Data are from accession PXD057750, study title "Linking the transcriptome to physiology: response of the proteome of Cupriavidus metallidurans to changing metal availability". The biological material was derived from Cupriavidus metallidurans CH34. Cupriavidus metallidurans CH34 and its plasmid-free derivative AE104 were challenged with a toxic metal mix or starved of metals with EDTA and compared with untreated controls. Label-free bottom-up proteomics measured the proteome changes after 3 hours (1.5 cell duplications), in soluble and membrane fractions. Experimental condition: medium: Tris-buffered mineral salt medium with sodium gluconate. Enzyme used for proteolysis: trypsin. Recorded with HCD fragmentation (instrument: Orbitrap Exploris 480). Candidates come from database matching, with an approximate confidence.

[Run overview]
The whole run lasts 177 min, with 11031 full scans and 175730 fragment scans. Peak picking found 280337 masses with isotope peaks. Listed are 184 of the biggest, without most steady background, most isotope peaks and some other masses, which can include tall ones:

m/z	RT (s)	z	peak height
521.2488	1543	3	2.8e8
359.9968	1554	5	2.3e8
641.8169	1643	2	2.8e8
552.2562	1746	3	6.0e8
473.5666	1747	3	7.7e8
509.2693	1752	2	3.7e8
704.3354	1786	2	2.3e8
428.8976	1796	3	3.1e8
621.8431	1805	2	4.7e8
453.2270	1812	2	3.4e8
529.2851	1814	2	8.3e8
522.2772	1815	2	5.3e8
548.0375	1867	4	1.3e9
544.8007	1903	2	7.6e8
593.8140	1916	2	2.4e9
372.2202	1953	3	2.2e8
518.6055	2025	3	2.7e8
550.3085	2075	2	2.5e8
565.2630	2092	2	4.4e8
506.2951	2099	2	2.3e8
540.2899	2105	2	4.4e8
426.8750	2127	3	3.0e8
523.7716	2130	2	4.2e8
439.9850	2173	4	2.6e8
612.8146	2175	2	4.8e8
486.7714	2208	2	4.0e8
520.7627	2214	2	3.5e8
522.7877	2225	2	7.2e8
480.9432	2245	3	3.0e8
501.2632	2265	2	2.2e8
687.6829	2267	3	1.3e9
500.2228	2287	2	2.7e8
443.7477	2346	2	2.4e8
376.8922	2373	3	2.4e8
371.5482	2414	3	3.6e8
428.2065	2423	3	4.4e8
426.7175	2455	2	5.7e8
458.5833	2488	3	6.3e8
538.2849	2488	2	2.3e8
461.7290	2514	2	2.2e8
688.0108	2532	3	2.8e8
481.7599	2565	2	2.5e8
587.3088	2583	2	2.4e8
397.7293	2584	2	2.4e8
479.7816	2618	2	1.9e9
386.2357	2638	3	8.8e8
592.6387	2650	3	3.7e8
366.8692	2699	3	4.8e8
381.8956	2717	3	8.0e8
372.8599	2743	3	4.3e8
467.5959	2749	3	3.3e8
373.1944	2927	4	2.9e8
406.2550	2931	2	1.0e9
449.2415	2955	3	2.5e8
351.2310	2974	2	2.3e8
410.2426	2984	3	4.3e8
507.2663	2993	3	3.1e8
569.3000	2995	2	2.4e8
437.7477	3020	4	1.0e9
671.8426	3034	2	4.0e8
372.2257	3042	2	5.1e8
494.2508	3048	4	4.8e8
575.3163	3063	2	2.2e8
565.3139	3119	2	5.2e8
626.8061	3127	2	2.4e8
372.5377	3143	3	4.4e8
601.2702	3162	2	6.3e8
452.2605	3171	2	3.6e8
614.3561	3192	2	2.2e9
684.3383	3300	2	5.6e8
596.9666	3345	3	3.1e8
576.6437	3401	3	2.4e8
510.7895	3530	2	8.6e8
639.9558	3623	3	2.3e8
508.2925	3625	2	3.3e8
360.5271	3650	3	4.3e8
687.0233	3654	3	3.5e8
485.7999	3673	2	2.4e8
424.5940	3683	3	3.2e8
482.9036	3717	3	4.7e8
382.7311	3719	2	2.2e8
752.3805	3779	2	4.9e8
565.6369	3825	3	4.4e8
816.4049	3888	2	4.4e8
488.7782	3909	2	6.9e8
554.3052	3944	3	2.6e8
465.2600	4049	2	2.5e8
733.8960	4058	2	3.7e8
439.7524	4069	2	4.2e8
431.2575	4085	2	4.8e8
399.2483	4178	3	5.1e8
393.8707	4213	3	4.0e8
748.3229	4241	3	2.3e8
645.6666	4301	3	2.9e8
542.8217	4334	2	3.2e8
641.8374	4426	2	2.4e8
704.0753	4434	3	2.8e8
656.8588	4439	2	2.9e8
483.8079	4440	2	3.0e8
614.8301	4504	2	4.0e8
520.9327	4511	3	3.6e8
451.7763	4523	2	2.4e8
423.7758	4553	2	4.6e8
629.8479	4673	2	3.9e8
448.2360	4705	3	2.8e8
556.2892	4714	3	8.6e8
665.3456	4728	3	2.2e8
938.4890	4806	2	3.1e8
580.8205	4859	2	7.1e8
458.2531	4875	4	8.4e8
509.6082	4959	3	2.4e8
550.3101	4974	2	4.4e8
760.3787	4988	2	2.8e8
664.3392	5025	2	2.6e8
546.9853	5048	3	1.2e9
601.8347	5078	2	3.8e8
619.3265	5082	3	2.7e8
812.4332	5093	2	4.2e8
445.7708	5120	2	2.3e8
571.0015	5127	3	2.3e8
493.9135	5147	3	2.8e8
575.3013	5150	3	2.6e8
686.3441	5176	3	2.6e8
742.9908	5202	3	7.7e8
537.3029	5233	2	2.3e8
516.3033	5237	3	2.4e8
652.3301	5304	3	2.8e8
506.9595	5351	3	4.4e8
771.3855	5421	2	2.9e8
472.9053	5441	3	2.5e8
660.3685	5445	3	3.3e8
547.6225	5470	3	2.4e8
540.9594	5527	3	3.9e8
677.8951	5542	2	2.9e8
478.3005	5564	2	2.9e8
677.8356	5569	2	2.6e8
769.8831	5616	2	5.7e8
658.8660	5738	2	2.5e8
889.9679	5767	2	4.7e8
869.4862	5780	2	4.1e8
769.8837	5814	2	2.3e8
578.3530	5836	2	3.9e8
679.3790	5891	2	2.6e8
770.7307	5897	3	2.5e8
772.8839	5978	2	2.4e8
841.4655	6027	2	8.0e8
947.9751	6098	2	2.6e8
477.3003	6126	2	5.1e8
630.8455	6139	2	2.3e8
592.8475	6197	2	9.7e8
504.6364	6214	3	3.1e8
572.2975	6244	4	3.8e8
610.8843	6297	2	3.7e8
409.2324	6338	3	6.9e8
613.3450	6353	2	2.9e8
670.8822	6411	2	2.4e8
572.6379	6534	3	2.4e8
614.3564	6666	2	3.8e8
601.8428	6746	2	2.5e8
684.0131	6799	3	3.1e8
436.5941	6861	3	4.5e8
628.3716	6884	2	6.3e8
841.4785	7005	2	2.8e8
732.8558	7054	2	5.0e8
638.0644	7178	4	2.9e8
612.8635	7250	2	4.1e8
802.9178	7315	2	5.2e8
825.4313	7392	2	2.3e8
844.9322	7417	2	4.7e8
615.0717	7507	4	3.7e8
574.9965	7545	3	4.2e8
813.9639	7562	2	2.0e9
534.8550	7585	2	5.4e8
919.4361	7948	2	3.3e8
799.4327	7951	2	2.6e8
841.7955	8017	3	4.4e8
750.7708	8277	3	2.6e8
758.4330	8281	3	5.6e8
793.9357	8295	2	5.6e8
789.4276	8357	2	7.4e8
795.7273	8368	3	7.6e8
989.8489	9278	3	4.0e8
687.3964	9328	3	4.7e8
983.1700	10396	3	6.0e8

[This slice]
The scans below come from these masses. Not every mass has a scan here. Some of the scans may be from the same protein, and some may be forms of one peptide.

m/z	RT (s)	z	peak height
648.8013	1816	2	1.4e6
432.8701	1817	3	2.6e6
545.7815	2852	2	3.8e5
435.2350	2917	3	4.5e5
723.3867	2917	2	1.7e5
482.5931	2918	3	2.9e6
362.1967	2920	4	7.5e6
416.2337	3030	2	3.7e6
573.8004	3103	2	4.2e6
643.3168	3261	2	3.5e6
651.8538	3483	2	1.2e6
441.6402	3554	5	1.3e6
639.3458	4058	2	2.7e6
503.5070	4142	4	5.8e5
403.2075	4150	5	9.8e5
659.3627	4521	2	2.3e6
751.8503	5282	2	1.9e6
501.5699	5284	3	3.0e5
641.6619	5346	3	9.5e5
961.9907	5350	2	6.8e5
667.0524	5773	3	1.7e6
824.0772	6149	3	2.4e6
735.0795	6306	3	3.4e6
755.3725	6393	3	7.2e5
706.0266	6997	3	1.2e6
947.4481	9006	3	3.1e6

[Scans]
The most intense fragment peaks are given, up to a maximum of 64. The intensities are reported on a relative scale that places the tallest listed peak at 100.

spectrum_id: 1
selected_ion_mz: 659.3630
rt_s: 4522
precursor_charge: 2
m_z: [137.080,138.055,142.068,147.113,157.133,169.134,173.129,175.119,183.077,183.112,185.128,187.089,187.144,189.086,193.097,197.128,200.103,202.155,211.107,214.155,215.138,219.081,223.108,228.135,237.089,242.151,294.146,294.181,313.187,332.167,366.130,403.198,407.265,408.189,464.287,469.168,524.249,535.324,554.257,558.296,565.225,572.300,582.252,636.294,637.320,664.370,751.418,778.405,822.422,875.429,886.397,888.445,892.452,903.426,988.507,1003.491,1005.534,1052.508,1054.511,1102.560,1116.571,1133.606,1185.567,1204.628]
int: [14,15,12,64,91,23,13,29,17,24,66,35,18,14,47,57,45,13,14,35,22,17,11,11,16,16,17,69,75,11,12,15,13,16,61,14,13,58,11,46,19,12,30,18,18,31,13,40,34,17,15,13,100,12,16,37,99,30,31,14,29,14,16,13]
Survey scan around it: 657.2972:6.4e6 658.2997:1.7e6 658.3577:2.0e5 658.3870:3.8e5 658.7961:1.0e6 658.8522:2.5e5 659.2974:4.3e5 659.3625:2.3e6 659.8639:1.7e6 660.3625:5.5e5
Peak annotations:
147.113  y1
294.181  y2
407.265  y3
464.287  y4
535.324  y5
664.370  y6
778.405  y7
892.452  y8
1005.534  y9
1204.628  y11
185.128  b2
313.187  b3
875.429  y8-NH3
988.507  y9-NH3
1116.571  y10-NH3
558.296  y10-H2O(2+)
157.133  a2
200.103  int(AQ)
214.155  int(QL-CO)
228.135  int(LN)
242.151  int(QL)
First choice: LAQLNNEAGLFK
Confidence in the match: high
Next best: none
Source protein: Linear primary-alkylsulfatase (Rmet_2149, Q1LLE8)

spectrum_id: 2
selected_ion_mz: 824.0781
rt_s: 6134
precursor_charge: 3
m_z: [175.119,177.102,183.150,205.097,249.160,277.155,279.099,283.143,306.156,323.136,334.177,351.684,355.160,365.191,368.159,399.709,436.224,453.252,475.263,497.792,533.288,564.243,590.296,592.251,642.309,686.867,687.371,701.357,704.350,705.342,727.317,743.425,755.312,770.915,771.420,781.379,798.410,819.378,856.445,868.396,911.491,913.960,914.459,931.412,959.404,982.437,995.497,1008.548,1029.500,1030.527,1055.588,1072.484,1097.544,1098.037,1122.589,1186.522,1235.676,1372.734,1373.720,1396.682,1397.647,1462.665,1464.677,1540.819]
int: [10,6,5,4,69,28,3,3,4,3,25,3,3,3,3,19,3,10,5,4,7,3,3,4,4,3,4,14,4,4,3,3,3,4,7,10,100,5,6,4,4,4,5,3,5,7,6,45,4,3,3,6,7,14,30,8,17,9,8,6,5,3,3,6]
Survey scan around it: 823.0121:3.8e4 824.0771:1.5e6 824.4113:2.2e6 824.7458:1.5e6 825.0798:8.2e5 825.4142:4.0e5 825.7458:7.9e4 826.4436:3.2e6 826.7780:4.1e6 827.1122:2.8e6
Peak annotations:
175.119  y1
475.263  y4
701.357  y6
798.410  y7
399.709  y7(2+)
911.491  y8
1008.548  y9
1122.589  y10
1235.676  y11
1372.734  y12
686.867  y12(2+)
1540.819  y14
770.915  y14(2+)
856.445  y16(2+)
913.960  y17(2+)
995.497  y18(2+)
1097.544  y20(2+)
277.155  b2
334.177  b3
1462.665  b13
781.379  y7-NH3
249.160  a2
177.102  int(GF-CO)
205.097  int(GF)
279.099  int(YD)
283.143  int(NPA)
306.156  int(PAH)
355.160  int(PEQ)
365.191  int(HLN)
368.159  int(GFY)
687.371  y12(2+) isotope
914.459  y17(2+) isotope
1098.037  y20(2+) isotope
First choice: YLGFYDGNPAHLNPLPPEQTAR
Confidence in the match: high
Next best: none
Source protein: Linear primary-alkylsulfatase (Rmet_2149, Q1LLE8)

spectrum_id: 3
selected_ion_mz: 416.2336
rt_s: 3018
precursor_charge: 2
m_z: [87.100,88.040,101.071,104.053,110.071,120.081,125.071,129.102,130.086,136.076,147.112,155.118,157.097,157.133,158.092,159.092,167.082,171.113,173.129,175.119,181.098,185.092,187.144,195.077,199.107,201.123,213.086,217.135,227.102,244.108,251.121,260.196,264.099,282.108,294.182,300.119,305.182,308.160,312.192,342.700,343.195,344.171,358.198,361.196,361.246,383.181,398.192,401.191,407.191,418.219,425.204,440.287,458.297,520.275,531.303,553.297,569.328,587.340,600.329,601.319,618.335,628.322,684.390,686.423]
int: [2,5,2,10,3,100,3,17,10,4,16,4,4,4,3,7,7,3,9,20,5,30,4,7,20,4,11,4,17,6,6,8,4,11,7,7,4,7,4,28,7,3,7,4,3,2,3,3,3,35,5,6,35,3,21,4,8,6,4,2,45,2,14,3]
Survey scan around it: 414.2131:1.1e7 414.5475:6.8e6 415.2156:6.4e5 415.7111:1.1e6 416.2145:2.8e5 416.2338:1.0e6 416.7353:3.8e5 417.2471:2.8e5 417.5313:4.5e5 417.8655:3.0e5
Peak annotations:
147.112  y1
260.196  y2
361.246  y3
458.297  y4
587.340  y5
684.390  y6
342.700  y6(2+)
129.102  y1-H2O
130.086  y1-NH3
440.287  y4-H2O
569.328  y5-H2O
217.135  a2
294.182  int(PTI-H2O)
312.192  int(PTI)
425.204  int(PEPT)
120.081  imm. F
First choice: FPEPTIK
Confidence in the match: high
Next best: none
Source protein: Linear primary-alkylsulfatase (Rmet_2149, Q1LLE8)
Another precursor seems to contribute: DPSLGWR, charge 2, m/z 415.71; its peaks: y1 175.119, b2 213.086, b3 300.119, y2 361.196, y3 418.219, y4 531.303, y5 618.335

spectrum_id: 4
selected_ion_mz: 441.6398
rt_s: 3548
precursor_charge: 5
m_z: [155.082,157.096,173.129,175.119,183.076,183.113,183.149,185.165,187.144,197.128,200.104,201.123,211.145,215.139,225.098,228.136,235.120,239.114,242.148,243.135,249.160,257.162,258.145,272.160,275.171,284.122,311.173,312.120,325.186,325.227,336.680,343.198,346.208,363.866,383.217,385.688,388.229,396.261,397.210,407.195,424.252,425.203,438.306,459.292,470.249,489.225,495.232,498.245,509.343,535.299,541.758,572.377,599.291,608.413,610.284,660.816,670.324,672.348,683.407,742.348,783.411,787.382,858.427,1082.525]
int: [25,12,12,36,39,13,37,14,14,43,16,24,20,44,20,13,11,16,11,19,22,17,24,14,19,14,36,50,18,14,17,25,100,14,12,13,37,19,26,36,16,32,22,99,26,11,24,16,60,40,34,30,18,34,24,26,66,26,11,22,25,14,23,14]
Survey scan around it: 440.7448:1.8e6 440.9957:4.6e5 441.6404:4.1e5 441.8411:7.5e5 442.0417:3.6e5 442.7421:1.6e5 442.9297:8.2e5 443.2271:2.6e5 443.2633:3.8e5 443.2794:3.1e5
Peak annotations:
175.119  y1
388.229  y4
535.299  y5
672.348  y6
336.680  y6(2+)
787.382  y7
858.427  y8
498.245  y9(2+)
1082.525  y10
541.758  y10(2+)
610.284  y11(2+)
407.195  y11(3+)
660.816  y12(2+)
742.348  y13(2+)
495.232  y13(3+)
325.227  b3
438.306  b4
509.343  b5
608.413  b6
257.162  y2-NH3
385.688  y7-NH3(2+)
211.145  b4-NH3(2+)
First choice: KPVLAVIYTHSHADHFGGVR
Confidence in the match: high
Next best: none
Source protein: Linear primary-alkylsulfatase (Rmet_2149, Q1LLE8)
Another precursor seems to contribute: ELLSPLAESAHR, charge 3, m/z 441.57; its peaks: b2 243.135, y3 383.217, y4 470.249, y5 599.291, y6 670.324, y7 783.411

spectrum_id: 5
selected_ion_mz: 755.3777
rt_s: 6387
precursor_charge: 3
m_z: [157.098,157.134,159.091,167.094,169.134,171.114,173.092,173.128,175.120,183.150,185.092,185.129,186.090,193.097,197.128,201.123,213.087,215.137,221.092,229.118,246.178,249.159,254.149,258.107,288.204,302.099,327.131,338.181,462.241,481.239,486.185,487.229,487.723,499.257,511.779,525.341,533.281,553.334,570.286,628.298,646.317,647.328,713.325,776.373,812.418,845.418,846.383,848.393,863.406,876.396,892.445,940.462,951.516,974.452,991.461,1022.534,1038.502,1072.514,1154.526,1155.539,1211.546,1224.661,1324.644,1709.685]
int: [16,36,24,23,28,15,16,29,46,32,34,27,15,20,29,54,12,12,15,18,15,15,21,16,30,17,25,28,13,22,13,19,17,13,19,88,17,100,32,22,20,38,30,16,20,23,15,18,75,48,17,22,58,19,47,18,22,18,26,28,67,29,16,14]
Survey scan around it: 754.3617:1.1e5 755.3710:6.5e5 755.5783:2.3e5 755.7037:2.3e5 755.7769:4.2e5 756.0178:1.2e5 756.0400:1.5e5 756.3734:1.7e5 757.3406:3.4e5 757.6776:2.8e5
Peak annotations:
175.120  y1
462.241  y3
533.281  y4
647.328  y5
776.373  y6
863.406  y7
991.461  y8
1154.526  y9
1211.546  y10
1324.644  y11
185.129  b2
499.257  b5
570.286  b6
812.418  b8
940.462  b9
846.383  y7-NH3
974.452  y8-NH3
487.229  y8-H2O(2+)
487.723  y8-NH3(2+)
481.239  b5-H2O
157.134  a2
258.107  int(ADA)
159.091  imm. W
1155.539  y9 isotope
First choice: ALQADALEQLGYQSENATWR
Confidence in the match: fairly high
Next best: none
Source protein: Linear primary-alkylsulfatase (Rmet_2149, Q1LLE8)

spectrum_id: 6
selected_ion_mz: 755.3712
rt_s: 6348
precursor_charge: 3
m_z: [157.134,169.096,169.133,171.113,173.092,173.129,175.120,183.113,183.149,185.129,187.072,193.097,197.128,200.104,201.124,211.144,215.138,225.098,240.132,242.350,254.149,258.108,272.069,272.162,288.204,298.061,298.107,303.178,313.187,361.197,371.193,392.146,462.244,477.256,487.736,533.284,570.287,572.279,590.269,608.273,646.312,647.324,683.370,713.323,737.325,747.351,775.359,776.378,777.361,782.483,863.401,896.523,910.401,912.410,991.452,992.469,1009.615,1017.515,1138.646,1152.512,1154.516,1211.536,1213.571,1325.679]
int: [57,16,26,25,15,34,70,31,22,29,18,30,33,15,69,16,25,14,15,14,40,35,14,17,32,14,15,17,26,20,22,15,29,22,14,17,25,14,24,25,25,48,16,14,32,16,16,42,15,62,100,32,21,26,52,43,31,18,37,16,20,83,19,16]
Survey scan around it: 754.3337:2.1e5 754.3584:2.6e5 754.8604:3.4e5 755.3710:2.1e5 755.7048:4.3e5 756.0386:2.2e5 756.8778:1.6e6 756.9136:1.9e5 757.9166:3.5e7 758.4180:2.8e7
Same precursor as scan 5. Shared peaks include scan 5's y3, y4, y5, y6, y7, y8, y9 and y10.
Peak annotations:
175.120  y1
361.197  y2
462.244  y3
533.284  y4
647.324  y5
776.378  y6
863.401  y7
991.452  y8
1154.516  y9
1211.536  y10
185.129  b2
313.187  b3
570.287  b6
683.370  b7
157.134  a2
258.108  int(ADA)
371.193  int(LEQ)
First choice: ALQADALEQLGYQSENATWR
Confidence in the match: high
Next best: none
Source protein: Linear primary-alkylsulfatase (Rmet_2149, Q1LLE8)
Another precursor seems to contribute: VTAVELNPAVIVAGR, charge 2, m/z 754.94; its peaks: b2 201.124, b3 272.162, y3 303.178, y8 782.483, y9 896.523, y10 1009.615

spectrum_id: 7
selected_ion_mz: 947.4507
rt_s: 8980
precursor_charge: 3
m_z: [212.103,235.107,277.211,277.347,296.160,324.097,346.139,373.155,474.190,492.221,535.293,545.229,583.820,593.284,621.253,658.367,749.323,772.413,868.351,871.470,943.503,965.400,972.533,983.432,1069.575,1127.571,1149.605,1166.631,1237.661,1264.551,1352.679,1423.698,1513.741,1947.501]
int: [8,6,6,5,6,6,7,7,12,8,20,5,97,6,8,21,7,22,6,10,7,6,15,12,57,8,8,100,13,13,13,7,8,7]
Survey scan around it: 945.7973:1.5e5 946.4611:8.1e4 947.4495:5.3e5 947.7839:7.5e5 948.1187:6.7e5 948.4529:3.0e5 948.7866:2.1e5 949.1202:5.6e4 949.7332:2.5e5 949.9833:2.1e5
Peak annotations:
658.367  y5
772.413  y6
871.470  y7
972.533  y8
1069.575  y9
535.293  y9(2+)
1166.631  y10
583.820  y10(2+)
1237.661  y11
1352.679  y12
474.190  b4
749.323  b7
983.432  b9
1149.605  y10-NH3
965.400  b9-H2O
212.103  int(NP)
235.107  int(AY)
296.160  int(PPT)
First choice: TAWDFGAYAFESAADAPPTVNPSLWR
Confidence in the match: fairly high
Next best: none
Source protein: Linear primary-alkylsulfatase (Rmet_2149, Q1LLE8)

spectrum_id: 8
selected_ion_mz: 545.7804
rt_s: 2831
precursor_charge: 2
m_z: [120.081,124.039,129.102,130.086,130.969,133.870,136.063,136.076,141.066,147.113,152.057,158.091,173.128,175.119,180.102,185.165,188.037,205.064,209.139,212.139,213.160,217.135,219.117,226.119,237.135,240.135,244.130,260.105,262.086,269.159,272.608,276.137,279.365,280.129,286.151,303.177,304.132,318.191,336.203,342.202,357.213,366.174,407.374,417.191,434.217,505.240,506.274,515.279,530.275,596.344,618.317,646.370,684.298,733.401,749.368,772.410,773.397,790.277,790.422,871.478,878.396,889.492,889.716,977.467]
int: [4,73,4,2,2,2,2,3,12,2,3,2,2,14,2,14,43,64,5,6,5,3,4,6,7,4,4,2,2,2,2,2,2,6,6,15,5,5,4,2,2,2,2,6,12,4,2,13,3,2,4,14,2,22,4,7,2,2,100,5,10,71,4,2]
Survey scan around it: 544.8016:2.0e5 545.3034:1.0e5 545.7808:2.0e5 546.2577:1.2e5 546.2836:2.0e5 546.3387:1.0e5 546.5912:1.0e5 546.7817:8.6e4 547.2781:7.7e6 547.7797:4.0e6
Peak annotations:
175.119  y1
303.177  y2
505.240  y4
618.317  y5
749.368  y6
878.396  y7
977.467  y8
213.160  b2
342.202  b3
158.091  y1-NH3
286.151  y2-NH3
366.174  y6-H2O(2+)
185.165  a2
First choice: IVEMLSDQR
Confidence in the match: fairly high
Next best: none
Source protein: Linear primary-alkylsulfatase (Rmet_2149, Q1LLE8)

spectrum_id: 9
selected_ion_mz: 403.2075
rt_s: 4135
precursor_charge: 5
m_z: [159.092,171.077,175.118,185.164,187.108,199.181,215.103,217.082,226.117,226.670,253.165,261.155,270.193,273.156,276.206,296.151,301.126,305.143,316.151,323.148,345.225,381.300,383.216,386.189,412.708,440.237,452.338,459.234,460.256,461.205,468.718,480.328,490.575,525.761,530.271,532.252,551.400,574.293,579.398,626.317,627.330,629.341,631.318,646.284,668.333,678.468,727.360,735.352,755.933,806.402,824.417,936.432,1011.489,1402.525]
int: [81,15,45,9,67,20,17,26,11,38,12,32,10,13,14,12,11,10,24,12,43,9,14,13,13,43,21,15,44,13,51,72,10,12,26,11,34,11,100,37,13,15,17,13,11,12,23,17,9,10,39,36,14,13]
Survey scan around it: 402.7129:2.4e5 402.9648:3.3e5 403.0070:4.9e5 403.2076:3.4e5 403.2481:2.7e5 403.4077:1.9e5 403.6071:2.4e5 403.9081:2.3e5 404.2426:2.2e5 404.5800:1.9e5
Peak annotations:
175.118  y1
383.216  y3
440.237  y4
626.317  y5
727.360  y6
824.417  y7
412.708  y7(2+)
735.352  y12(2+)
490.575  y12(3+)
217.082  b2
316.151  b3
806.402  y7-H2O
323.148  int(GQH)
461.205  int(HHW)
159.092  imm. W
First choice: TDVLIGQHHWPTWGHAR with an M+1 precursor
Confidence in the match: high
Next best: none
Source protein: Linear primary-alkylsulfatase (Rmet_2149, Q1LLE8)

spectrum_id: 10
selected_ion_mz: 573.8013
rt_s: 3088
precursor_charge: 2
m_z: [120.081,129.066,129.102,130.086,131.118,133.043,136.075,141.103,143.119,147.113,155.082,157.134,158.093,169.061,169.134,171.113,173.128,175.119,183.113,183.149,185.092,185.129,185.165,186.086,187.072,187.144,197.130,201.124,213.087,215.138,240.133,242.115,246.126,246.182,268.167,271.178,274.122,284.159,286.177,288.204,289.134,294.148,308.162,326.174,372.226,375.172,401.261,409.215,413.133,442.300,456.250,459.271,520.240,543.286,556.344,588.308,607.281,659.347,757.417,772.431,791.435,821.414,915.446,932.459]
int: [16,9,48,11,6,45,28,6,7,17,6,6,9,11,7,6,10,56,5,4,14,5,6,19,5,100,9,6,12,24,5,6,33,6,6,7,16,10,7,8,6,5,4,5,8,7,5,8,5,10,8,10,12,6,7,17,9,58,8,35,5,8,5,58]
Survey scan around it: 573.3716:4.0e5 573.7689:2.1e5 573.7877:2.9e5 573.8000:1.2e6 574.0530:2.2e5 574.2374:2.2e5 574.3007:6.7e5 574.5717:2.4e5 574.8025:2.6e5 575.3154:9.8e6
Peak annotations:
175.119  y1
459.271  y4
588.308  y5
659.347  y6
772.431  y7
932.459  y8
215.138  b2
375.172  b3
158.093  y1-NH3
915.446  y8-NH3
197.130  b2-H2O
187.144  a2
143.119  int(AV-CO)
157.134  int(IA-CO)
171.113  int(AV)
185.129  int(IA)
186.086  int(NA)
246.126  int(LC(+57.02)-CO)
274.122  int(LC(+57.02))
133.043  imm. C(cam)
First choice: TLC(+57.02)IAENAVR
Confidence in the match: fairly high
Next best: none
Source protein: Linear primary-alkylsulfatase (Rmet_2149, Q1LLE8)

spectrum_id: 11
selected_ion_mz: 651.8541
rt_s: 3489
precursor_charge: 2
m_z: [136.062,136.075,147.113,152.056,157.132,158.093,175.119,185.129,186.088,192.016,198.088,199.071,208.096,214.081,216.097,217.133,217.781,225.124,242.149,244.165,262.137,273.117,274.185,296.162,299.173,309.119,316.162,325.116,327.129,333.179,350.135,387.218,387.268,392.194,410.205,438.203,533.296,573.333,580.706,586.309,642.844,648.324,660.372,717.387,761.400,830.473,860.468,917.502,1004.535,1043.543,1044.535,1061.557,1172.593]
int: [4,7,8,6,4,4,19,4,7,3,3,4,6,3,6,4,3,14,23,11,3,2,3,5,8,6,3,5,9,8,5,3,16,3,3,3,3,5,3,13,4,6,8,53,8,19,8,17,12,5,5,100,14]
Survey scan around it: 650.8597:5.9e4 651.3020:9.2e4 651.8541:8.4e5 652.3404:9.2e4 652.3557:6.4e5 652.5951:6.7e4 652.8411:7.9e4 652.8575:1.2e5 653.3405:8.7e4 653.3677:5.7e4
Peak annotations:
175.119  y1
274.185  y2
387.268  y3
573.333  y5
660.372  y6
717.387  y7
830.473  y8
917.502  y9
1004.535  y10
1061.557  y11
242.149  b2
299.173  b3
158.093  y1-NH3
1043.543  y11-H2O
1044.535  y11-NH3
1172.593  y12-NH3
225.124  b2-NH3
642.844  p-H2O(2+)
186.088  int(QG)
198.088  int(GSA-H2O)
216.097  int(GSA)
273.117  int(QGS)
First choice: LQGSSLGSADLVR
Confidence in the match: high
Next best: none
Source protein: Linear primary-alkylsulfatase (Rmet_2149, Q1LLE8)

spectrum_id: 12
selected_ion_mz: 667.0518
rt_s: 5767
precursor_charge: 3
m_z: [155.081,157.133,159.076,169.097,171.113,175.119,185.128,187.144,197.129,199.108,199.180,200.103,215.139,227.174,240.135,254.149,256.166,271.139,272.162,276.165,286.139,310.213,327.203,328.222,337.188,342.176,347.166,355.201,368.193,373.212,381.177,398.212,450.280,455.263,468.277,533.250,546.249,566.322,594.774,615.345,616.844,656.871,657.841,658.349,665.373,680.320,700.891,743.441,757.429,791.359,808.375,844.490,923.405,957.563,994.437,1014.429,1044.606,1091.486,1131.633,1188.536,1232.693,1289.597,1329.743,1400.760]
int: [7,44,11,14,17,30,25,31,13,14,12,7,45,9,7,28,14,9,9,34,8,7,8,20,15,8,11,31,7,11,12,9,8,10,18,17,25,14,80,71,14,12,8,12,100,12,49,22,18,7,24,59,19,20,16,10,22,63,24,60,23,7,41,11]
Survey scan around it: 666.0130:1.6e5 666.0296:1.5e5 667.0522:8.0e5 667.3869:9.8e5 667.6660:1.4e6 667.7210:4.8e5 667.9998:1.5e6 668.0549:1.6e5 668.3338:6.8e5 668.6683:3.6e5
Peak annotations:
175.119  y1
276.165  y2
615.345  y5
743.441  y6
844.490  y7
957.563  y8
1044.606  y9
1131.633  y10
566.322  y10(2+)
1232.693  y11
616.844  y11(2+)
1329.743  y12
665.373  y12(2+)
1400.760  y13
700.891  y13(2+)
757.429  y14(2+)
159.076  b2
272.162  b3
373.212  b4
656.871  y12-NH3(2+)
254.149  b3-H2O
355.201  b4-H2O
468.277  b5-H2O
169.097  int(AP)
171.113  int(PT-CO)
187.144  int(TI-CO)
197.129  int(TI-H2O)
199.108  int(PT)
199.180  int(LL-CO)
215.139  int(TI)
227.174  int(LL)
286.139  int(PTS)
310.213  int(ITL-H2O)
328.222  int(ITL)
First choice: GTITLLAPTSSITKPIETR
Confidence in the match: high
Next best: none
Source protein: Linear primary-alkylsulfatase (Rmet_2149, Q1LLE8)
Another precursor seems to contribute: ALAAGAASVTPPADQFWGDR, charge 3, m/z 667.67; its peaks: b2 185.128, b3 256.166, b4 327.203, y3 347.166, b6 455.263, y4 533.250, y6 808.375, y7 923.405, y8 994.437, y9 1091.486, y10 1188.536, y11 1289.597

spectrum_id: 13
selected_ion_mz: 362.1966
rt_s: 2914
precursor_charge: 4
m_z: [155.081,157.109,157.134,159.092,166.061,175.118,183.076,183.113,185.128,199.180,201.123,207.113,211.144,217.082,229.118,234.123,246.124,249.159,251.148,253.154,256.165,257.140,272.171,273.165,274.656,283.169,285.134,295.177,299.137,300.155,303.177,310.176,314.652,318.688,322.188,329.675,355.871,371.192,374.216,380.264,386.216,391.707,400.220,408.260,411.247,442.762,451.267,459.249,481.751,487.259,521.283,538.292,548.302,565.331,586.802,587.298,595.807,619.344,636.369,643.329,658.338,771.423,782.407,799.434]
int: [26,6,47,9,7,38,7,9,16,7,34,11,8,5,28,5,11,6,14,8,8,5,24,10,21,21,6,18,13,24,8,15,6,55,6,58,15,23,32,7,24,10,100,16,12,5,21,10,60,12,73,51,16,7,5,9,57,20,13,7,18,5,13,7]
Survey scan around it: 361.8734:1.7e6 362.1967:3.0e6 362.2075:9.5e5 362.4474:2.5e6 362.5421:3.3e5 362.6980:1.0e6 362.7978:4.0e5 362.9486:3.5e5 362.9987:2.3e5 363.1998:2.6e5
Peak annotations:
175.118  y1
272.171  y2
565.331  y4
283.169  y4(2+)
636.369  y5
318.688  y5(2+)
799.434  y6
400.220  y6(2+)
481.751  y7(2+)
538.292  y8(2+)
595.807  y9(2+)
256.165  b3
371.192  b4
157.109  y1-H2O
411.247  y3-NH3
548.302  y4-NH3
274.656  y4-NH3(2+)
619.344  y5-NH3
310.176  y5-NH3(2+)
782.407  y6-NH3
391.707  y6-NH3(2+)
586.802  y9-H2O(2+)
587.298  y9-NH3(2+)
157.134  int(AL-CO)
185.128  int(AL)
201.123  int(LD-CO)
229.118  int(LD)
300.155  int(ALD)
First choice: AALDLYYAHRPR
Confidence in the match: high
Next best: none
Source protein: Linear primary-alkylsulfatase (Rmet_2149, Q1LLE8)
Another precursor seems to contribute: QALLHFAQR, charge 3, m/z 361.87; its peaks: y2 303.177, y3 374.216, y4 521.283, y5 658.338, y6 771.423

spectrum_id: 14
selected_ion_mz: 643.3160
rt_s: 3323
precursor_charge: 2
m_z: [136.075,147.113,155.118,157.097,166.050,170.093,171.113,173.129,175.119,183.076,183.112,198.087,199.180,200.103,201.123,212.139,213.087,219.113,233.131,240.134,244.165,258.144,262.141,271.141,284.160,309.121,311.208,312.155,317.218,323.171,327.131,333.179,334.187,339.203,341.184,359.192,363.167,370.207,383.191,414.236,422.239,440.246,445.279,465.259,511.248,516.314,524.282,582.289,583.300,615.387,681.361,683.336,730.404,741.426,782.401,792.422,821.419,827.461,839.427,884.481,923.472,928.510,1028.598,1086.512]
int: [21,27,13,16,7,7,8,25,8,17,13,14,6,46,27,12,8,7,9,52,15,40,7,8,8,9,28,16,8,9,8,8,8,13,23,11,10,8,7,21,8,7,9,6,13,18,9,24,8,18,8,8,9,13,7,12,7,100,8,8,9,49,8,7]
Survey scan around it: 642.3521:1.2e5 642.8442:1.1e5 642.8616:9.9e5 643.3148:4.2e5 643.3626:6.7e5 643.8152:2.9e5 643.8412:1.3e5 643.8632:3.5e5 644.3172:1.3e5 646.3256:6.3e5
Peak annotations:
147.113  y1
244.165  y2
792.422  y7
923.472  y8
1086.512  y9
200.103  b2
363.167  b3
183.076  b2-NH3
136.075  imm. Y
First choice: AQYMYGTNLPK
Confidence in the match: high
Next best: none
Source protein: Linear primary-alkylsulfatase (Rmet_2149, Q1LLE8)
Another precursor seems to contribute: VGTVTPDVAQAVK, charge 2, m/z 642.86; its peaks: b2 157.097, b3 258.144, y3 317.218, y4 445.279, y5 516.314, y7 730.404, y8 827.461, y9 928.510

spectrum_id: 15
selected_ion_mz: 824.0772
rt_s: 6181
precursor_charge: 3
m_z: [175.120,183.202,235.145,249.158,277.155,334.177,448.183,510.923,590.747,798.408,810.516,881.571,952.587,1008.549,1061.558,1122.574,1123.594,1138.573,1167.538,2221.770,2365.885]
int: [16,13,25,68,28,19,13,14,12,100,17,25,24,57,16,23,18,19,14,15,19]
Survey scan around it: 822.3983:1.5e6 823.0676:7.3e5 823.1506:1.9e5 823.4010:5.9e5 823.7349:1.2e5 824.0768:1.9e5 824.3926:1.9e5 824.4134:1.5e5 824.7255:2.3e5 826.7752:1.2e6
Same precursor as scan 2. The peaks in common include that scan's b2, b3, y1, y7, y9 and y10.
Peak annotations:
175.120  y1
798.408  y7
1008.549  y9
1122.574  y10
277.155  b2
334.177  b3
249.158  a2
First choice: YLGFYDGNPAHLNPLPPEQTAR
Confidence in the match: fairly high
Next best: none
Source protein: Linear primary-alkylsulfatase (Rmet_2149, Q1LLE8)

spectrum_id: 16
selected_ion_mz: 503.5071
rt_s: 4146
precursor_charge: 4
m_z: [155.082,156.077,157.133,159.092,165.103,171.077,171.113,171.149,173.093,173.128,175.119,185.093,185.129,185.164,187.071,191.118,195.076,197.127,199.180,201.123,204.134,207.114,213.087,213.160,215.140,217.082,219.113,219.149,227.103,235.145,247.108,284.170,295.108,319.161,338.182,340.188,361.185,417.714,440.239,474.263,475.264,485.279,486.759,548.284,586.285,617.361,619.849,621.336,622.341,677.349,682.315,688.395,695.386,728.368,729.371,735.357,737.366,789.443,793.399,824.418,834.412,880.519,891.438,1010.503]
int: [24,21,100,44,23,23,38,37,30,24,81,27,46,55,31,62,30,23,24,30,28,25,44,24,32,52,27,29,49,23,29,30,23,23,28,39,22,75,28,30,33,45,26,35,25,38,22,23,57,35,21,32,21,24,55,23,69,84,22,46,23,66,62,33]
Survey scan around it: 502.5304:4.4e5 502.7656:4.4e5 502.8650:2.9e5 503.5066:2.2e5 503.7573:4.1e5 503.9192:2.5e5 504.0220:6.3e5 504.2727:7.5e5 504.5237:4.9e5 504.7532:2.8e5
Peak annotations:
175.119  y1
440.239  y4
824.418  y7
1010.503  y8
735.357  y12(2+)
217.082  b2
159.092  imm. W
First choice: TDVLIGQHHWPTWGHAR
Confidence in the match: fairly high
Next best: none
Source protein: Linear primary-alkylsulfatase (Rmet_2149, Q1LLE8)

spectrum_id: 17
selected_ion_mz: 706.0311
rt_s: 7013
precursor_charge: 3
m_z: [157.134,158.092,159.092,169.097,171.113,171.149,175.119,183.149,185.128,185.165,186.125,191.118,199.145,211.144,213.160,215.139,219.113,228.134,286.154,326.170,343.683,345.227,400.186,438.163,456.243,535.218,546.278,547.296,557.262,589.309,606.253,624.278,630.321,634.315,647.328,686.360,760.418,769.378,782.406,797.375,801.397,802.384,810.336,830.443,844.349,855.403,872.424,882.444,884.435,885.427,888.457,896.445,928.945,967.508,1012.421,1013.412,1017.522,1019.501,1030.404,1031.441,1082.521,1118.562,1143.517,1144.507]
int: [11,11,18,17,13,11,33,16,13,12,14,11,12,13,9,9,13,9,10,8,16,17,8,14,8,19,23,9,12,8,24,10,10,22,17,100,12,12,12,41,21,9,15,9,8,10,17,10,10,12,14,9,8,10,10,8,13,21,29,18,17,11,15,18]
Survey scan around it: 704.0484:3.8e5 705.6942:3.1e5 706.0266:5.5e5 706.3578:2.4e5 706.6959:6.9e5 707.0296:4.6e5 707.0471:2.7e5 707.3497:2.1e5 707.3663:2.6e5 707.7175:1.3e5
Peak annotations:
175.119  y1
589.309  y6
686.360  y7
343.683  y7(2+)
801.397  y8
872.424  y9
1019.501  y10
1118.562  y11
286.154  b2
884.435  b8
158.092  y1-NH3
855.403  y9-NH3
400.186  int(IGND)
159.092  imm. W
First choice: WVAQIGNDLVFADPSNAAAR with an M+1 precursor
Confidence in the match: fairly high
Next best: none
Source protein: Linear primary-alkylsulfatase (Rmet_2149, Q1LLE8)

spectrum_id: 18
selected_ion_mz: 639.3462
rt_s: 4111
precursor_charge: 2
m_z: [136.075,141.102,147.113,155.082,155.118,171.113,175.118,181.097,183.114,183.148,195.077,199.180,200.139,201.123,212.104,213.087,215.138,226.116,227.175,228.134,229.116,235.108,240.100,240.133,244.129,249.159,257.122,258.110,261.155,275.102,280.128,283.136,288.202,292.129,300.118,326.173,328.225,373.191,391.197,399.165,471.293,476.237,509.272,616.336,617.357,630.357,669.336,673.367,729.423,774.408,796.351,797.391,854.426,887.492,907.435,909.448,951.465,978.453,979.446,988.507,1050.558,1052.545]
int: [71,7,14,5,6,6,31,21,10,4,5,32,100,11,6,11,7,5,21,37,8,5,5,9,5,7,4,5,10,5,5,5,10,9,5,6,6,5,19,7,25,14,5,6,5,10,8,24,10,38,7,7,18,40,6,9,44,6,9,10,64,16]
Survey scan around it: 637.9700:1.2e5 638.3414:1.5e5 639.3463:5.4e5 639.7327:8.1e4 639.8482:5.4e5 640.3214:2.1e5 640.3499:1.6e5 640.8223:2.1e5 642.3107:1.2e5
Peak annotations:
175.118  y1
288.202  y2
616.336  y5
673.367  y6
774.408  y7
887.492  y8
1050.558  y9
228.134  b2
391.197  b3
373.191  b3-H2O
200.139  a2
215.138  int(LT)
240.100  int(QE-H2O)
257.122  int(GAQ)
258.110  int(QE)
136.075  imm. Y
First choice: NIYLTGAQELR
Confidence in the match: high
Next best: none
Source protein: Linear primary-alkylsulfatase (Rmet_2149, Q1LLE8)

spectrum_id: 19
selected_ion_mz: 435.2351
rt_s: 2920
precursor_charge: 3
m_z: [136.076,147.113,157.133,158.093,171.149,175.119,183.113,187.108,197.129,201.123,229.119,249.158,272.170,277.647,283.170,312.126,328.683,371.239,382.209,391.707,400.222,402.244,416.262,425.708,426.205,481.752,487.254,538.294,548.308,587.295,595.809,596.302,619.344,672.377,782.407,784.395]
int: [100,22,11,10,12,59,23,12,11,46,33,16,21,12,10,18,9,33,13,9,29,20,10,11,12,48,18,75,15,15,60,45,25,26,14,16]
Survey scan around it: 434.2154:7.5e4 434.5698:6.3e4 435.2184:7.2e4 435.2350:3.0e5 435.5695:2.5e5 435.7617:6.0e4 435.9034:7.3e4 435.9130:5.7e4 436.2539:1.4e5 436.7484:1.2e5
Against scan 13, the neutral mass is about 142.07 Da lighter. Shared peaks include that scan's y1, y2, y4(2+), y6(2+), y7(2+), y8(2+) and y9(2+). Moved by the same mass: scan 13's b4 to 229.119 (b2 here).
Peak annotations:
175.119  y1
272.170  y2
283.170  y4(2+)
400.222  y6(2+)
481.752  y7(2+)
538.294  y8(2+)
595.809  y9(2+)
229.119  b2
158.093  y1-NH3
548.308  y4-NH3
619.344  y5-NH3
782.407  y6-NH3
391.707  y6-NH3(2+)
587.295  y9-NH3(2+)
487.254  b4-H2O
201.123  a2
136.076  imm. Y
First choice: LDLYYAHRPR
Confidence in the match: high
Next best: none
Source protein: Linear primary-alkylsulfatase (Rmet_2149, Q1LLE8)

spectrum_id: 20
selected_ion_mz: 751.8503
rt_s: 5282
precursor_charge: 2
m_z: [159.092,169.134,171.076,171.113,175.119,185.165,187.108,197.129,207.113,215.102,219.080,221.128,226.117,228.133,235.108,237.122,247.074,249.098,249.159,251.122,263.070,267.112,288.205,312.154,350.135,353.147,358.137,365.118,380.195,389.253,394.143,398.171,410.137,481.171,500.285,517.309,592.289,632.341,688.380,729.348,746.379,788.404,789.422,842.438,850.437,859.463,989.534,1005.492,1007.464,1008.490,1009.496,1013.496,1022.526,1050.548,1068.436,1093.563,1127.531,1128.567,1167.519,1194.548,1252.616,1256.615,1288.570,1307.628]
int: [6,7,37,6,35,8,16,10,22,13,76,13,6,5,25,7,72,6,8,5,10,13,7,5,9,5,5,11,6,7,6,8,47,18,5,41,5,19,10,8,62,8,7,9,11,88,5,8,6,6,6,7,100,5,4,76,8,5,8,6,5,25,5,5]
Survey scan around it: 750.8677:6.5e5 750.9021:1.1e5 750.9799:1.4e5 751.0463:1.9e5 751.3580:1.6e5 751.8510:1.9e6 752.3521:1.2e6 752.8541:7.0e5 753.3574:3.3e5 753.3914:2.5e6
Peak annotations:
175.119  y1
288.205  y2
389.253  y3
517.309  y4
632.341  y5
746.379  y6
859.463  y7
1022.526  y8
1093.563  y9
1256.615  y10
247.074  b2
410.137  b3
481.171  b4
500.285  y4-NH3
729.348  y6-NH3
842.438  y7-NH3
1005.492  y8-NH3
219.080  a2
207.113  int(YA-CO)
228.133  int(LN)
235.108  int(YA)
358.137  int(NDQ)
398.171  int(YAY)
First choice: DMYAYLNDQTLR
Confidence in the match: high
Next best: none
Source protein: Linear primary-alkylsulfatase (Rmet_2149, Q1LLE8)

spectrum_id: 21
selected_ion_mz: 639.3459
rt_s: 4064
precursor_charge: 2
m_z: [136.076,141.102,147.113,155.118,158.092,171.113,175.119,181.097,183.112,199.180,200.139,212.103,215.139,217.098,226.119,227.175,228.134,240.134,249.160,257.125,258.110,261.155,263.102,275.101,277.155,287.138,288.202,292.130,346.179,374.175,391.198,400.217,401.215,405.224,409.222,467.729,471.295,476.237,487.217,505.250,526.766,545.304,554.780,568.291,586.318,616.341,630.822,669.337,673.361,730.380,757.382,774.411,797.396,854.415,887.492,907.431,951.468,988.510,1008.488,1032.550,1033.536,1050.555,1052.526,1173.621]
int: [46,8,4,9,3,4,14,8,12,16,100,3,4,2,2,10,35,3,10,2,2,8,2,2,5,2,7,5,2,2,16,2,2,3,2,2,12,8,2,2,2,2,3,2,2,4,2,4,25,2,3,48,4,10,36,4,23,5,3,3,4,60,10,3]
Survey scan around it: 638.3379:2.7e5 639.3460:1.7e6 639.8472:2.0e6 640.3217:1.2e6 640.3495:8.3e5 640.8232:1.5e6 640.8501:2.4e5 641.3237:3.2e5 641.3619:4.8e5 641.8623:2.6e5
Same precursor as scan 18. The peaks in common include scan 18's b3, y1, y2, y5, y6, y7, y8 and y9.
Peak annotations:
175.119  y1
288.202  y2
545.304  y4
616.341  y5
673.361  y6
774.411  y7
887.492  y8
1050.555  y9
228.134  b2
391.198  b3
158.092  y1-NH3
400.217  y3-NH3
757.382  y7-NH3
1032.550  y9-H2O
1033.536  y9-NH3
374.175  b3-NH3
200.139  a2
215.139  int(LT)
249.160  int(IY-CO)
257.125  int(GAQ)
258.110  int(QE)
277.155  int(IY)
136.076  imm. Y
First choice: NIYLTGAQELR
Confidence in the match: high
Next best: none
Source protein: Linear primary-alkylsulfatase (Rmet_2149, Q1LLE8)
Another precursor seems to contribute: LITPGQTYVMR, charge 2, m/z 639.85; its peaks: b2 227.175, y3 405.224, y4 568.291, y5 669.337, y6 797.396, y7 854.415, y8 951.468

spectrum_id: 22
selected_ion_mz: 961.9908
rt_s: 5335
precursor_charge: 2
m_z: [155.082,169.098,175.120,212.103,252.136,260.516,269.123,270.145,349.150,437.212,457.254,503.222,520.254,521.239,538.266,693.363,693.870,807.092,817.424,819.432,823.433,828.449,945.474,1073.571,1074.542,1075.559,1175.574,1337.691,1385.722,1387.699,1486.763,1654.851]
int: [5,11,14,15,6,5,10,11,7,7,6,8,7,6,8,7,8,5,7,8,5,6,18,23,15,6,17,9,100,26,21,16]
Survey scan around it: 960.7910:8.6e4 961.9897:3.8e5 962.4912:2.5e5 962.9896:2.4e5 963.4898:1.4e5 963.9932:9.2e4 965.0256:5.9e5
Peak annotations:
175.120  y1
817.424  y7
945.474  y8
1074.542  y9
1175.574  y10
1385.722  y12
693.363  y12(2+)
1486.763  y13
1654.851  y15
155.082  b2
269.123  b3
437.212  b5
538.266  b6
457.254  y3-NH3
819.432  y15-NH3(2+)
349.150  b4-NH3
520.254  b6-H2O
521.239  b6-NH3
169.098  int(PA)
212.103  int(PN)
252.136  int(PAT-H2O)
270.145  int(PAT)
693.870  y12(2+) isotope
First choice: GPNPATPLTEQSNAAWLR
Confidence in the match: high
Next best: none
Source protein: Linear primary-alkylsulfatase (Rmet_2149, Q1LLE8)

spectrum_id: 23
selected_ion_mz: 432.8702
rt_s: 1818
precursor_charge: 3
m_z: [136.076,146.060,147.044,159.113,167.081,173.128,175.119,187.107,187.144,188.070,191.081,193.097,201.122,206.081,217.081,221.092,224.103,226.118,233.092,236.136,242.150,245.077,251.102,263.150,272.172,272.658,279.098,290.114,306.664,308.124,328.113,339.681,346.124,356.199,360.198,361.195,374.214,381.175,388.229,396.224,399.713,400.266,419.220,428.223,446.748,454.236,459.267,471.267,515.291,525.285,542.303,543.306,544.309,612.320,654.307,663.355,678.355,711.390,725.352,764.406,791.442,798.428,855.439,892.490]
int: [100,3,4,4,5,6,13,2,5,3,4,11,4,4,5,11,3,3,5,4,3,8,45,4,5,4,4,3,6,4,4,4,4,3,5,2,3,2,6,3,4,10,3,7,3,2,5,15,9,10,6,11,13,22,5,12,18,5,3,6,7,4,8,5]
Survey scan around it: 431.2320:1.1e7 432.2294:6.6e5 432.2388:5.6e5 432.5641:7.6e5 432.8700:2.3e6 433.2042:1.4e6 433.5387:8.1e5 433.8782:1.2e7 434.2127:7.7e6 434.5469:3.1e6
Peak annotations:
175.119  y1
388.229  y3
525.285  y4
263.150  y4(2+)
612.320  y5
306.664  y5(2+)
711.390  y6
356.199  y6(2+)
798.428  y7
399.713  y7(2+)
855.439  y8
428.223  y8(2+)
279.098  b2
419.220  y8-H2O(2+)
251.102  a2
159.113  int(SV-CO)
187.107  int(SV)
193.097  int(YG-CO)
221.092  int(YG)
290.114  int(YGS-H2O)
308.124  int(YGS)
136.076  imm. Y
First choice: DYYGSVSHNVR
Confidence in the match: high
Next best: none
Source protein: Linear primary-alkylsulfatase (Rmet_2149, Q1LLE8)
Another precursor seems to contribute: VTGFVGGAR, charge 2, m/z 432.24; its peaks: b2 201.122, y4 360.198, y5 459.267, y7 663.355, y8 764.406

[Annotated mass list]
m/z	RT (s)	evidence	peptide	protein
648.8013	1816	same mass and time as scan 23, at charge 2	DYYGSVSHNVR	Linear primary-alkylsulfatase (Q1LLE8)
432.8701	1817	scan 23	DYYGSVSHNVR	Linear primary-alkylsulfatase (Q1LLE8)
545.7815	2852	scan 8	IVEMLSDQR	Linear primary-alkylsulfatase (Q1LLE8)
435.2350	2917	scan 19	LDLYYAHRPR	Linear primary-alkylsulfatase (Q1LLE8)
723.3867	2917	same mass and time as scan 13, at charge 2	AALDLYYAHRPR	Linear primary-alkylsulfatase (Q1LLE8)
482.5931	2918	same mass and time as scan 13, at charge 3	AALDLYYAHRPR	Linear primary-alkylsulfatase (Q1LLE8)
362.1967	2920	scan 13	AALDLYYAHRPR	Linear primary-alkylsulfatase (Q1LLE8)
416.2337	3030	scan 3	FPEPTIK	Linear primary-alkylsulfatase (Q1LLE8)
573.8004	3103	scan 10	TLC(+57.02)IAENAVR	Linear primary-alkylsulfatase (Q1LLE8)
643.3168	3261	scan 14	AQYMYGTNLPK	Linear primary-alkylsulfatase (Q1LLE8)
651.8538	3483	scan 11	LQGSSLGSADLVR	Linear primary-alkylsulfatase (Q1LLE8)
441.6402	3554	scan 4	KPVLAVIYTHSHADHFGGVR	Linear primary-alkylsulfatase (Q1LLE8)
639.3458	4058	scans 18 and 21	NIYLTGAQELR	Linear primary-alkylsulfatase (Q1LLE8)
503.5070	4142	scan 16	TDVLIGQHHWPTWGHAR	Linear primary-alkylsulfatase (Q1LLE8)
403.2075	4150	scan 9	TDVLIGQHHWPTWGHAR with an M+1 precursor	Linear primary-alkylsulfatase (Q1LLE8)
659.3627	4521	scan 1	LAQLNNEAGLFK	Linear primary-alkylsulfatase (Q1LLE8)
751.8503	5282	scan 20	DMYAYLNDQTLR	Linear primary-alkylsulfatase (Q1LLE8)
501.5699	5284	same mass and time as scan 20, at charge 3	DMYAYLNDQTLR	Linear primary-alkylsulfatase (Q1LLE8)
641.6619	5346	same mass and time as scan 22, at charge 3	GPNPATPLTEQSNAAWLR	Linear primary-alkylsulfatase (Q1LLE8)
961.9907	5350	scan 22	GPNPATPLTEQSNAAWLR	Linear primary-alkylsulfatase (Q1LLE8)
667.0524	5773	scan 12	GTITLLAPTSSITKPIETR	Linear primary-alkylsulfatase (Q1LLE8)
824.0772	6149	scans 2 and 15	YLGFYDGNPAHLNPLPPEQTAR	Linear primary-alkylsulfatase (Q1LLE8)
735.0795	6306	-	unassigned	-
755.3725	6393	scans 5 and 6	ALQADALEQLGYQSENATWR	Linear primary-alkylsulfatase (Q1LLE8)
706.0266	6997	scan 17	WVAQIGNDLVFADPSNAAAR with an M+1 precursor	Linear primary-alkylsulfatase (Q1LLE8)
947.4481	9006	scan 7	TAWDFGAYAFESAADAPPTVNPSLWR	Linear primary-alkylsulfatase (Q1LLE8)

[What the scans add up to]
- Scans 1, 2, 3, 4, 5, 6, 7, 8, 9, 10, 11, 12, 13, 14, 15, 16, 17, 18, 19, 20, 21, 22 and 23: 19 peptides of Linear primary-alkylsulfatase (Rmet_2149, Q1LLE8). These scans cover residues 22-39, 60-66, 72-109, 148-179, 219-229, 246-264, 294-303, 337-374, 404-414, 420-441, 468-518 and 524-536 of its 657 residues.